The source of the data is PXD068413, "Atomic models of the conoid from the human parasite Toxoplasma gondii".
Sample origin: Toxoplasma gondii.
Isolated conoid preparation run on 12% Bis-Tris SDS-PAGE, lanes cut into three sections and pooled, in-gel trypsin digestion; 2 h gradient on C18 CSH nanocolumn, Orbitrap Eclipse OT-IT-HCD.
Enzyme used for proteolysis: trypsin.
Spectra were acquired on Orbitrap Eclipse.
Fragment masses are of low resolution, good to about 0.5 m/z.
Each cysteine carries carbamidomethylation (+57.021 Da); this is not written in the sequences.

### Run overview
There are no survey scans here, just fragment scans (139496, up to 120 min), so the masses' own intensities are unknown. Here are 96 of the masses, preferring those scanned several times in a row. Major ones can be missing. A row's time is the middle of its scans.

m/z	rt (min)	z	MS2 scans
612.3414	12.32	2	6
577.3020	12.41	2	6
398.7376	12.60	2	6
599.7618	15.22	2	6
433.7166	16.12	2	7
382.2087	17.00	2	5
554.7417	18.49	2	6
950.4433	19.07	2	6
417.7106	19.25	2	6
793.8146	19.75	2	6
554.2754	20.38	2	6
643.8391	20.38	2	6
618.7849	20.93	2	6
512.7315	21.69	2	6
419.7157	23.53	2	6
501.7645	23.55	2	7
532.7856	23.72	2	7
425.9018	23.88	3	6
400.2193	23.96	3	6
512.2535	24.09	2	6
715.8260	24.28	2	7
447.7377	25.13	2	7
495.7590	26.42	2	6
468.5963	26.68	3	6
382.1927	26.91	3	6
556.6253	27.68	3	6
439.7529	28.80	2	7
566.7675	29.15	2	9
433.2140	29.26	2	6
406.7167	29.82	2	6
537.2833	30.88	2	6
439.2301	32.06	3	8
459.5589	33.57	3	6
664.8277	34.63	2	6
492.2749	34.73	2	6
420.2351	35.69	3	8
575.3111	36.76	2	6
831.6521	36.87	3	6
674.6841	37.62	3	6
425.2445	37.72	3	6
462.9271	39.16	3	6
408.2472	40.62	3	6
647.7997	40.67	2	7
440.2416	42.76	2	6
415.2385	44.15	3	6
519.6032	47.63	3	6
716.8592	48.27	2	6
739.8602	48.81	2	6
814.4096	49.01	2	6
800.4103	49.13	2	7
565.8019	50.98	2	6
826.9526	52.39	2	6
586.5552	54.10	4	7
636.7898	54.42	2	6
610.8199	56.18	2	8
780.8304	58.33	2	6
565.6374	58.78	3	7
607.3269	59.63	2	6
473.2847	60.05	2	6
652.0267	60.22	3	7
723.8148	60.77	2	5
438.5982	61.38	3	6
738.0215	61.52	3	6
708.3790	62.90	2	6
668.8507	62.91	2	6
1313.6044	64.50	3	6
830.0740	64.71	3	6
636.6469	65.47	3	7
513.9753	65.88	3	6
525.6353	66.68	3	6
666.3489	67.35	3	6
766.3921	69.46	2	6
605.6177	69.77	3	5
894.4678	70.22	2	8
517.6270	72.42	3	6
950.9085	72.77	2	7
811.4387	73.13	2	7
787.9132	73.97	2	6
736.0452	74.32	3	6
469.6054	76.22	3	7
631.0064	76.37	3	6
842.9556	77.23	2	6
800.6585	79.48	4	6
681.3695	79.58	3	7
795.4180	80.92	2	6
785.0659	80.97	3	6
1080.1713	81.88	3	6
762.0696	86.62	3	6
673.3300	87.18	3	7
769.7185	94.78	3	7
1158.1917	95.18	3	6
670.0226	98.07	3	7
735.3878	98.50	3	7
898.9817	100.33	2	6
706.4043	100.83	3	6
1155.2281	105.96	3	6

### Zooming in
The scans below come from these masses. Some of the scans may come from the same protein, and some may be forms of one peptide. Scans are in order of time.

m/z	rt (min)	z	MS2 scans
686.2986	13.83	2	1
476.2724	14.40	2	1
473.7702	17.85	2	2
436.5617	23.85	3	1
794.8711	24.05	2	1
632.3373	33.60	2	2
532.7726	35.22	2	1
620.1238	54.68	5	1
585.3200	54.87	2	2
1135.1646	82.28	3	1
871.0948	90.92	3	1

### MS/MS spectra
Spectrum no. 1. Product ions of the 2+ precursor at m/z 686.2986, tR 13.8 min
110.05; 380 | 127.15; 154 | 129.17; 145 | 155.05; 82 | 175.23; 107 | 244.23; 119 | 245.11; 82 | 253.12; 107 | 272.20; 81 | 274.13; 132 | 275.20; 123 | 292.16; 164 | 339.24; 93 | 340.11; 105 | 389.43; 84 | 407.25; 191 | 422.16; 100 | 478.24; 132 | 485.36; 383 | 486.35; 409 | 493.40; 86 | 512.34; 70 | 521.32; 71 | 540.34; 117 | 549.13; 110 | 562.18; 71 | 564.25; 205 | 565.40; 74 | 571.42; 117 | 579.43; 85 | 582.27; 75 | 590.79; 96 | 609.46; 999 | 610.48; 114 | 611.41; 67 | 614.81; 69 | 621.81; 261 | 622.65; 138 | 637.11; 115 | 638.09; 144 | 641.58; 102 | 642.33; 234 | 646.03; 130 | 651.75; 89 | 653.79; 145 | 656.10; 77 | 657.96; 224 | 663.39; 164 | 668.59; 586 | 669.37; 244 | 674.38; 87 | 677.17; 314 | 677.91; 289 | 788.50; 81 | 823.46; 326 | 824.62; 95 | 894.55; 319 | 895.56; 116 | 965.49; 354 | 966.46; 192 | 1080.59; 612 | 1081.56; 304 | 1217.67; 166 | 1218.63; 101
Candidate peptides:
1. GPHDAACVAACSR, near certain
From: Uncharacterized protein (TGME49_314265, S8G2Q6)
Fragment assignments: 110.05: Imm-H; 127.15: a(2); 155.05: b(2); 175.23: y(1); 244.23: y(2)-H2O; 274.13: b(3)-H2O; 292.16: b(3); 407.25: b(4); 422.16: y(3); 478.24: b(5); 493.40: y(4); 521.32: a(6); 549.13: b(6); 564.25: y(5); 565.40: y(5)+i; 609.46: y(11)^2; 657.96: y(12)^2; 663.39: y(6); 677.17: precursor-H2O^2; 823.46: y(7); 824.62: y(7)+i; 894.55: y(8); 895.56: y(8)+i; 965.49: y(9); 966.46: y(9)+i; 1080.59: y(10); 1081.56: y(10)+i; 1217.67: y(11); 1218.63: y(11)+i

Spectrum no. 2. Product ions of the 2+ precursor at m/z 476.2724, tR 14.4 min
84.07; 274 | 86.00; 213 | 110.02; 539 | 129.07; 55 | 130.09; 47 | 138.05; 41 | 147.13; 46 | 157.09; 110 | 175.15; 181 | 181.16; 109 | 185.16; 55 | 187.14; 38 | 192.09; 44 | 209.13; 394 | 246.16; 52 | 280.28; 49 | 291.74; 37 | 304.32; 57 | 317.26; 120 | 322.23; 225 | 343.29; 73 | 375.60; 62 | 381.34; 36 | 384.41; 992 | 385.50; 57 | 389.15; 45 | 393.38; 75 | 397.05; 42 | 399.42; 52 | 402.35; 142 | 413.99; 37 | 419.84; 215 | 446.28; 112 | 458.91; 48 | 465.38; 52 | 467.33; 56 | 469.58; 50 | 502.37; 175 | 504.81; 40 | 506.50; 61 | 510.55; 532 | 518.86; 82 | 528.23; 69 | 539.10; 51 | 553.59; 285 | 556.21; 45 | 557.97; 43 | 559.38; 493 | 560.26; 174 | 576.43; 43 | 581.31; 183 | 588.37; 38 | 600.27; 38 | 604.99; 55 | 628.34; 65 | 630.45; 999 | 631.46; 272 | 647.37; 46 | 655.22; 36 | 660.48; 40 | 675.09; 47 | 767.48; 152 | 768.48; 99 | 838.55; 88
Candidate peptides:
1. IAHAIEAAR, near certain
From: Uncharacterized protein (TGME49_314265, S8G2Q6)
Fragment assignments: 110.02: Imm-H; 157.09: y(1)-H2O or a(2); 175.15: y(1); 185.16: b(2); 246.16: y(2); 280.28: y(5)^2; 304.32: b(3)-H2O; 317.26: y(3); 322.23: b(3); 384.41: y(7)^2; 393.38: b(4); 419.84: y(8)^2; 446.28: y(4); 467.33: precursor-H2O^2; 506.50: b(5); 559.38: y(5); 560.26: y(5)+i; 630.45: y(6); 631.46: y(6)+i; 767.48: y(7); 838.55: y(8)

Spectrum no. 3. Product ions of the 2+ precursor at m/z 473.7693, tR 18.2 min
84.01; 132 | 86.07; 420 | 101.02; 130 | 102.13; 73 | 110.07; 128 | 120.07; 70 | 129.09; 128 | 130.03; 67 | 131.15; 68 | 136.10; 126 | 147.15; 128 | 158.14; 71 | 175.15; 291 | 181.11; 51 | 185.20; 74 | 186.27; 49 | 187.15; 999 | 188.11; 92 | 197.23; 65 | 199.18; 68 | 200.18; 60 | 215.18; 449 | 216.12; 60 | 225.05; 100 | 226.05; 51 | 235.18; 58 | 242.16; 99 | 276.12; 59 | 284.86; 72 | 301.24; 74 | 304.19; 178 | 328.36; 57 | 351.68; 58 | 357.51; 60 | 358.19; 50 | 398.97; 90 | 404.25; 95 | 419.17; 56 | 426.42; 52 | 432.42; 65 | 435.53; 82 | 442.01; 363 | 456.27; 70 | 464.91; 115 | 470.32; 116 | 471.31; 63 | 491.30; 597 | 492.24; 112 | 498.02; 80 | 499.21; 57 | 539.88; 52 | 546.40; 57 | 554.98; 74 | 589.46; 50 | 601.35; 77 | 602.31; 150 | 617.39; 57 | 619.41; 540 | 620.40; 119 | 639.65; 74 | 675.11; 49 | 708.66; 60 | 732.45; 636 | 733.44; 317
Candidate peptides:
1. TLLQSSAAR, near certain
From: Uncharacterized protein (TGME49_314265, S8G2Q6)
Fragment assignments: 86.07: Imm-L/I; 158.14: y(1)-NH3; 175.15: y(1); 187.15: a(2); 197.23: b(2)-H2O; 215.18: b(2); 328.36: b(3); 404.25: y(4); 456.27: b(4); 464.91: precursor-H2O^2; 491.30: y(5); 492.24: y(5)+i; 601.35: y(6)-H2O; 602.31: y(6)-NH3; 619.41: y(6); 620.40: y(6)+i; 732.45: y(7); 733.44: y(7)+i

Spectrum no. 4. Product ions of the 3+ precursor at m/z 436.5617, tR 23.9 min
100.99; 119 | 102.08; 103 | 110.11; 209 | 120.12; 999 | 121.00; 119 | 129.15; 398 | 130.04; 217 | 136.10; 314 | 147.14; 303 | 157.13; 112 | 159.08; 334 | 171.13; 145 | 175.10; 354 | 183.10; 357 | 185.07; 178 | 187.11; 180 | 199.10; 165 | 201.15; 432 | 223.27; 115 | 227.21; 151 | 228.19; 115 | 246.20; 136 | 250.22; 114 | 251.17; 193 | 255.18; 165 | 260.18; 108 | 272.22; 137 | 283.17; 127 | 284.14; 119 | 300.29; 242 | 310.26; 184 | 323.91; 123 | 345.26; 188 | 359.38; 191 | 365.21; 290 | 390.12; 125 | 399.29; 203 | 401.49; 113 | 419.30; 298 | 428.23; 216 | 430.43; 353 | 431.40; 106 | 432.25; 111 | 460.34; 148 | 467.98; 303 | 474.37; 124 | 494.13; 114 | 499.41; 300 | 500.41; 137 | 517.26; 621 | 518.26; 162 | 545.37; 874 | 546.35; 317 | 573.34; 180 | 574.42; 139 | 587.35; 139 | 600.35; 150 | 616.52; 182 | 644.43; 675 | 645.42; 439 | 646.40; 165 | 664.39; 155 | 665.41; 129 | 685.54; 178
Candidate peptides:
1. SRESLAFSASPR, near certain
From: Uncharacterized protein (TGME49_314265, S8G2Q6)
Fragment assignments: 120.12: Imm-F; 175.10: y(1); 227.21: b(2)-NH3; 272.22: y(2); 345.26: a(3); 359.38: y(3); 430.43: y(4); 431.40: y(4)+i; 460.34: b(4); 517.26: y(5); 518.26: y(5)+i; 573.34: b(5); 644.43: b(6); 664.39: y(6)

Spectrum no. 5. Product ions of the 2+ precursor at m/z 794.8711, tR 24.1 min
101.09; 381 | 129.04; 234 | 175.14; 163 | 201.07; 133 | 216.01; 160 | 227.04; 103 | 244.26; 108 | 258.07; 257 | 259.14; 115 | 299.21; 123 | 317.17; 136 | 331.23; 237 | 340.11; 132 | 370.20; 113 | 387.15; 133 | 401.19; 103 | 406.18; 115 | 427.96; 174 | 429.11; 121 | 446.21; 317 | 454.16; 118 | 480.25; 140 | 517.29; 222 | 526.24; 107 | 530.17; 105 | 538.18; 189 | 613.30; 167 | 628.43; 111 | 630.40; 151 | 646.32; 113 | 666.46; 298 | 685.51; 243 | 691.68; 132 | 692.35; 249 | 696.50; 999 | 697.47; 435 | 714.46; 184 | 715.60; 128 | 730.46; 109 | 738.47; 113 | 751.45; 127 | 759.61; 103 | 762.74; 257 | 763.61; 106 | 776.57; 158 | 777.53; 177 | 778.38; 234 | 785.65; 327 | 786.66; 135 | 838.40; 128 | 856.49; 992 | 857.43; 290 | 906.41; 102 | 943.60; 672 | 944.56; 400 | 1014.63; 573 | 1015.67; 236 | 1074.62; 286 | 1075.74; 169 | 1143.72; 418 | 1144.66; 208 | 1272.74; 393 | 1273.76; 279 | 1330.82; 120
Candidate peptides:
1. TSQEEASPELADSPK, near certain
From: Uncharacterized protein (TGME49_314265, S8G2Q6)
Fragment assignments: 244.26: y(2); 299.21: b(3)-H2O; 317.17: b(3); 331.23: y(3); 446.21: y(4) or b(4); 517.29: y(5); 628.43: b(6)-H2O; 630.40: y(6); 646.32: b(6); 759.61: y(7); 785.65: precursor-H2O^2; 856.49: y(8); 857.43: y(8)+i; 943.60: y(9); 944.56: y(9)+i; 1014.63: y(10); 1015.67: y(10)+i; 1143.72: y(11); 1144.66: y(11)+i; 1272.74: y(12); 1273.76: y(12)+i

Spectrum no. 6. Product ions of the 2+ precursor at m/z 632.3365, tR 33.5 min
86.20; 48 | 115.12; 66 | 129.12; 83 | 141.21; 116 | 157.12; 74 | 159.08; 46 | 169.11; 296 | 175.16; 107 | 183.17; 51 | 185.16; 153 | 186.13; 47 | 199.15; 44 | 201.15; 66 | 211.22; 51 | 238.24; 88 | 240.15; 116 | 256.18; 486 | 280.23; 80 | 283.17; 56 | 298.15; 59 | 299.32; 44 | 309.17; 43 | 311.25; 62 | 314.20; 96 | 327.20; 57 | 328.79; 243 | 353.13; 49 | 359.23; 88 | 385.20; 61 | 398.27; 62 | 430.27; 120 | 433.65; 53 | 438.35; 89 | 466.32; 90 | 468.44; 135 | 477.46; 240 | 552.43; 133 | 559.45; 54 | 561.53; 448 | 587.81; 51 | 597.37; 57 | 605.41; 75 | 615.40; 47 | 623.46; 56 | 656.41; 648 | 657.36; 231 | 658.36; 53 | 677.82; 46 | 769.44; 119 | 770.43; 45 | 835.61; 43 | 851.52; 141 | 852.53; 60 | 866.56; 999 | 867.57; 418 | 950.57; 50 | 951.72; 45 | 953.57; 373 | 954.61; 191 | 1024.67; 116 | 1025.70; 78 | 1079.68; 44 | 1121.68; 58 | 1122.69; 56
Candidate peptides:
1. AAPASPLPEAPSR, near certain
From: Uncharacterized protein (TGME49_314265, S8G2Q6)
Fragment assignments: 86.20: Imm-L/I; 115.12: a(2); 157.12: y(1)-H2O; 175.16: y(1); 240.15: b(3); 283.17: a(4); 311.25: b(4); 328.79: y(6)^2; 359.23: y(3); 385.20: y(7)^2; 398.27: b(5); 430.27: y(4); 468.44: y(9)-H2O^2; 477.46: y(9)^2; 552.43: y(11)-H2O^2; 559.45: y(5); 561.53: y(11)^2; 623.46: precursor-H2O^2; 656.41: y(6); 657.36: y(6)+i; 769.44: y(7); 770.43: y(7)+i; 866.56: y(8); 867.57: y(8)+i; 953.57: y(9); 954.61: y(9)+i; 1024.67: y(10); 1025.70: y(10)+i; 1121.68: y(11)

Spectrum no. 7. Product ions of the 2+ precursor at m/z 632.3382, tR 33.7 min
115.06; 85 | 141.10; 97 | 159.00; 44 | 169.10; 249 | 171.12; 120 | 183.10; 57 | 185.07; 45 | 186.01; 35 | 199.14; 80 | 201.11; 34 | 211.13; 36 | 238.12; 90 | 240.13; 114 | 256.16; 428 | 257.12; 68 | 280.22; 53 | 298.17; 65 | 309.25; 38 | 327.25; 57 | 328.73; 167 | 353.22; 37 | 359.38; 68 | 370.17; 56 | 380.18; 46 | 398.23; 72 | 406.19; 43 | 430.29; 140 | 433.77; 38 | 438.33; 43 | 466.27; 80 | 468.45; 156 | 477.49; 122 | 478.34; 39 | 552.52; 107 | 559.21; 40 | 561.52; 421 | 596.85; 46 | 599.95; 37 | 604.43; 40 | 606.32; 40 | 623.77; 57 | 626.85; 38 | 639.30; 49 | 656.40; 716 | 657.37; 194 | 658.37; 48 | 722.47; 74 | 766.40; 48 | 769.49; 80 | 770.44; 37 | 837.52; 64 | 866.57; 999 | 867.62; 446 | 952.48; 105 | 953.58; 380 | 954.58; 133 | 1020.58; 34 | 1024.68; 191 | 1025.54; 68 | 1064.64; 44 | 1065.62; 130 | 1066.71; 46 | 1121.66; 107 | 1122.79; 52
Same precursor as scan 6 and at about the same time. Recurring here: scan 6's y(6)^2, y(7), y(8), y(9), y(9)^2, y(10), y(11) and y(11)^2.
Candidate peptides:
1. AAPASPLPEAPSR, near certain
From: Uncharacterized protein (TGME49_314265, S8G2Q6)
Fragment assignments: 115.06: a(2); 240.13: b(3); 328.73: y(6)^2; 359.38: y(3); 370.17: a(5); 380.18: b(5)-H2O; 398.23: b(5); 430.29: y(4); 433.77: y(8)^2; 468.45: y(9)-H2O^2; 477.49: y(9)^2; 552.52: y(11)-H2O^2; 559.21: y(5); 561.52: y(11)^2; 596.85: y(12)^2; 639.30: y(6)-NH3; 656.40: y(6); 657.37: y(6)+i; 769.49: y(7); 770.44: y(7)+i; 866.57: y(8); 867.62: y(8)+i; 953.58: y(9); 954.58: y(9)+i; 1024.68: y(10); 1025.54: y(10)+i; 1121.66: y(11); 1122.79: y(11)+i

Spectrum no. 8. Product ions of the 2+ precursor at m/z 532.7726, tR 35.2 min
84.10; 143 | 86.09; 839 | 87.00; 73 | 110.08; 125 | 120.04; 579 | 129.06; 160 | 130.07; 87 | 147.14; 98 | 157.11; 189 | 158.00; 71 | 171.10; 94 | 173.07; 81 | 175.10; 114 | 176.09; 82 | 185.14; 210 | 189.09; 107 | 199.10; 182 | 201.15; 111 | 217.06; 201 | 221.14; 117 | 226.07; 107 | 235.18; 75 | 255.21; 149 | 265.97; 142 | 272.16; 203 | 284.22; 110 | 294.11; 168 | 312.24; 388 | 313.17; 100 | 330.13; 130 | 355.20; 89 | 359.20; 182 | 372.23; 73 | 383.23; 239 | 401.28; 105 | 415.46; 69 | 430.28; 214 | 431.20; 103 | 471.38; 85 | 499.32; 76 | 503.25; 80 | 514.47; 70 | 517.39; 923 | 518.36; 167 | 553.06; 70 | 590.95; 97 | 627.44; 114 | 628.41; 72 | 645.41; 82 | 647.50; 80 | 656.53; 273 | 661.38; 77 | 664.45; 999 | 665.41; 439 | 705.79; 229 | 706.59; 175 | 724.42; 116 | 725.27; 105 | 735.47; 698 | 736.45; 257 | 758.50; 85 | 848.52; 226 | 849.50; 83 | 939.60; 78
Against scan 4, the neutral mass is about 243.13 Da lighter. The peaks in common include scan 4's y(1), y(2), y(3), y(4), y(5) and y(6). Shifted by that mass: scan 4's b(4) to 217.06 (b(2) here), b(5) to 330.13 (b(3) here), b(6) to 401.28 (b(4) here).
Candidate peptides:
1. ESLAFSASPR, near certain
From: Uncharacterized protein (TGME49_314265, S8G2Q6)
Fragment assignments: 86.09: Imm-L/I; 120.04: Imm-F; 157.11: y(1)-H2O; 175.10: y(1); 189.09: a(2); 199.10: b(2)-H2O; 217.06: b(2); 255.21: y(2)-NH3; 272.16: y(2); 312.24: b(3)-H2O; 330.13: b(3); 359.20: y(3); 383.23: b(4)-H2O; 401.28: b(4); 430.28: y(4); 499.32: y(5)-H2O; 517.39: y(5); 518.36: y(5)+i; 664.45: y(6); 665.41: y(6)+i; 735.47: y(7); 736.45: y(7)+i; 848.52: y(8); 849.50: y(8)+i

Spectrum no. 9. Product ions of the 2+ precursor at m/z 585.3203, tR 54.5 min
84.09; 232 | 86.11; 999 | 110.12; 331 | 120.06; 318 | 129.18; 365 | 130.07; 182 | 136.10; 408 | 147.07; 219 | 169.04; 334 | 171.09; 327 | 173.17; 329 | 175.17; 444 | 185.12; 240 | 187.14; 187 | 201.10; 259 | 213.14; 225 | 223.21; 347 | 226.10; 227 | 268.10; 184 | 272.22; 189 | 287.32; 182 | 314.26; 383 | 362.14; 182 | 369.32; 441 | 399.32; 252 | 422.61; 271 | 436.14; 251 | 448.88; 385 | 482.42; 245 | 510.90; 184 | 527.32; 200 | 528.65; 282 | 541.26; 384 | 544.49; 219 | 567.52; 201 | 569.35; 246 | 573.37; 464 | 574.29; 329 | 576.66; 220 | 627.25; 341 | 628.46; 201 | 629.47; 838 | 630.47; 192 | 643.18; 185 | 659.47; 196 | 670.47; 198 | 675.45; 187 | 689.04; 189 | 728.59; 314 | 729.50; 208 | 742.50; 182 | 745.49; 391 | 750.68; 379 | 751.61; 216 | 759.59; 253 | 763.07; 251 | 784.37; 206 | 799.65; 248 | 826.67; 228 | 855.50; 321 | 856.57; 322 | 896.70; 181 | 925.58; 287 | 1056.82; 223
Candidate peptides:
1. TGDPAVFLPPR, near certain
From: Uncharacterized protein (TGME49_314265, S8G2Q6)
Fragment assignments: 86.11: Imm-L/I; 120.06: Imm-F; 175.17: y(1); 272.22: y(2); 369.32: y(3); 448.88: y(8)^2; 482.42: y(4); 541.26: b(6); 576.66: precursor-H2O^2; 629.47: y(5); 630.47: y(5)+i; 670.47: b(7)-H2O; 728.59: y(6); 799.65: y(7); 896.70: y(8)

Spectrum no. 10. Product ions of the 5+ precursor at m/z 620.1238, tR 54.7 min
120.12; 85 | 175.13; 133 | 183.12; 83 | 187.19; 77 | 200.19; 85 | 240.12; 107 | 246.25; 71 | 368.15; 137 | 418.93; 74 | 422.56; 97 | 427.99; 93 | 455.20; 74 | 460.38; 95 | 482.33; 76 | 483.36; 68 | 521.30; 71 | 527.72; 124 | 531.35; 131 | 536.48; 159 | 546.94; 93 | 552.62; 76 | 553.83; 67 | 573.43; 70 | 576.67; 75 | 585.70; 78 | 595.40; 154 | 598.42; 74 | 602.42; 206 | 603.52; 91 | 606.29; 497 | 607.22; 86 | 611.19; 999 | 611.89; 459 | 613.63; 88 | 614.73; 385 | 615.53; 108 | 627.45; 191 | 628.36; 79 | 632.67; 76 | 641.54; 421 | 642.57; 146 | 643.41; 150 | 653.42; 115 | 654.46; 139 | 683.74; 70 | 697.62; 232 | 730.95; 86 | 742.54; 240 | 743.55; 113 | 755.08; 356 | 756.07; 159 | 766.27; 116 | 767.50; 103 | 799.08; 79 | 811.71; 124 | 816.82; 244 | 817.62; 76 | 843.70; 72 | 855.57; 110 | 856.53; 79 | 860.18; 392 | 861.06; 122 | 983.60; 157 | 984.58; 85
Candidate peptides:
1. NLHASRPAHSPLPPIDGFQAFRPSQEAR, near certain
From: Uncharacterized protein (TGME49_314265, S8G2Q6)
Fragment assignments: 120.12: Imm-F; 175.13: y(1); 183.12: b(3)^2; 200.19: a(2); 246.25: y(2); 531.35: y(9)^2; 536.48: b(10)^2; 595.40: y(10)^2; 606.29: y(16)^3; 641.54: b(12)^2; 755.08: y(13)^2; 811.71: y(14)^2; 860.18: y(15)^2

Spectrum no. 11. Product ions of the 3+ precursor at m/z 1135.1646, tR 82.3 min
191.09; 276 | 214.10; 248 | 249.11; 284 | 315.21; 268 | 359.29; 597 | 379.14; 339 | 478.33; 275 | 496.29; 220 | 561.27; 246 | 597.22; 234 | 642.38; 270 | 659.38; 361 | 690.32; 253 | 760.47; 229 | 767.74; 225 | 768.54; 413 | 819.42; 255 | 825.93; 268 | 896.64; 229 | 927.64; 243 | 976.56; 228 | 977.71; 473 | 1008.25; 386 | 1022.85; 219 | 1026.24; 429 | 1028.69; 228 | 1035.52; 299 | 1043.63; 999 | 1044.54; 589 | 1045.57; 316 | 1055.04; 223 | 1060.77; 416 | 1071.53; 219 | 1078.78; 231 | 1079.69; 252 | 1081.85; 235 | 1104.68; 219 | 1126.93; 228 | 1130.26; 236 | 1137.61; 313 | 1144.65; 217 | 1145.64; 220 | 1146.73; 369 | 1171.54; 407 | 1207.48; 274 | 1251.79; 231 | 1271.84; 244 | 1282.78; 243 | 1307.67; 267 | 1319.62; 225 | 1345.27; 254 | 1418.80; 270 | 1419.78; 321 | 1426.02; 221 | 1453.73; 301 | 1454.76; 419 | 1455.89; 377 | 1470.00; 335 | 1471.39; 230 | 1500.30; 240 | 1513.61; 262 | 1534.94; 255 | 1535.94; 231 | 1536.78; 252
Candidate peptides:
1. M(ox)ACSSYFEAALAAYSETPGVHTPGEAGAPCER, very likely
From: Uncharacterized protein (TGME49_314265, S8G2Q6)
Fragment assignments: 191.09: a(2); 379.14: b(3); 561.27: y(4); 760.47: y(7); 1008.25: y(19)^2; 1043.63: y(20)^2 or y(10); 1144.65: y(11); 1171.54: y(23)^2; 1426.02: y(27)^2; 1470.00: y(28)^2; 1513.61: y(29)^2; 1534.94: y(15); 1535.94: y(15)+i

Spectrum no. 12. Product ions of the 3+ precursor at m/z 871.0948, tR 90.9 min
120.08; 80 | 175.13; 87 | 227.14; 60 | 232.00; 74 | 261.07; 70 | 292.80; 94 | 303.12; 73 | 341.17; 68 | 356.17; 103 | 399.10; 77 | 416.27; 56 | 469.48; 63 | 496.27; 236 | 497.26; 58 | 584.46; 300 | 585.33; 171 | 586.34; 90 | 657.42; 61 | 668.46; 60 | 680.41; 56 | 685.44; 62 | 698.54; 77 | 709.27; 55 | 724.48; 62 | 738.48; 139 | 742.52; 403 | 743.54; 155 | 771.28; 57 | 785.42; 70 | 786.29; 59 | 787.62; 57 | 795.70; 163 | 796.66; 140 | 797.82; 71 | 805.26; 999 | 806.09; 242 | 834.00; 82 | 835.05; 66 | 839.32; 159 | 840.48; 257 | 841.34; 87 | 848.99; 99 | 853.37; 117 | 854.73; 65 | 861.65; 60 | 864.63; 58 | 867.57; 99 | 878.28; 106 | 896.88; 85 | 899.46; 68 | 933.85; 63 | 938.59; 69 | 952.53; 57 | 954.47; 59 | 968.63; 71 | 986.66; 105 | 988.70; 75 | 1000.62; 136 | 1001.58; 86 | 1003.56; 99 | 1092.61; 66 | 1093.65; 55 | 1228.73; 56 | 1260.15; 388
Candidate peptides:
1. FAPEETQLSPPWDLEEGTPALAGR, very likely
From: Uncharacterized protein (TGME49_314265, S8G2Q6)
Fragment assignments: 120.08: Imm-F; 175.13: y(1); 292.80: y(6)^2; 303.12: y(3); 416.27: y(4); 584.46: y(6); 657.42: b(6)-H2O; 668.46: y(7)-NH3; 685.44: y(7); 724.48: y(8)-H2O; 742.52: y(8); 743.54: y(8)+i; 785.42: b(7)-H2O; 805.26: y(15)^2; 899.46: b(8)-NH3; 1000.62: y(10); 1001.58: y(10)+i; 1003.56: b(9); 1228.73: y(12)

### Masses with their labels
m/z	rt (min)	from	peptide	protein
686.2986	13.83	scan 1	GPHDAACVAACSR	Uncharacterized protein (S8G2Q6)
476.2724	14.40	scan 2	IAHAIEAAR	Uncharacterized protein (S8G2Q6)
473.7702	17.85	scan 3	TLLQSSAAR	Uncharacterized protein (S8G2Q6)
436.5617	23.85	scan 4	SRESLAFSASPR	Uncharacterized protein (S8G2Q6)
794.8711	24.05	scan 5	TSQEEASPELADSPK	Uncharacterized protein (S8G2Q6)
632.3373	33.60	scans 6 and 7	AAPASPLPEAPSR	Uncharacterized protein (S8G2Q6)
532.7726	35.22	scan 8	ESLAFSASPR	Uncharacterized protein (S8G2Q6)
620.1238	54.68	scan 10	NLHASRPAHSPLPPIDGFQAFRPSQEAR	Uncharacterized protein (S8G2Q6)
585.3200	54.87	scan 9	TGDPAVFLPPR	Uncharacterized protein (S8G2Q6)
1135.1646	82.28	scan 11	M(ox)ACSSYFEAALAAYSETPGVHTPGEAGAPCER	Uncharacterized protein (S8G2Q6)
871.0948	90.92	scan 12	FAPEETQLSPPWDLEEGTPALAGR	Uncharacterized protein (S8G2Q6)

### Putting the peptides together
- Scans 1, 2, 3, 4, 5, 6, 7, 8, 9, 10, 11 and 12: 11 peptides of Uncharacterized protein (TGME49_314265, S8G2Q6). These scans cover residues 185-208, 285-297, 376-384, 397-408, 433-460, 512-535, 560-568 and 577-623 of its 864 residues.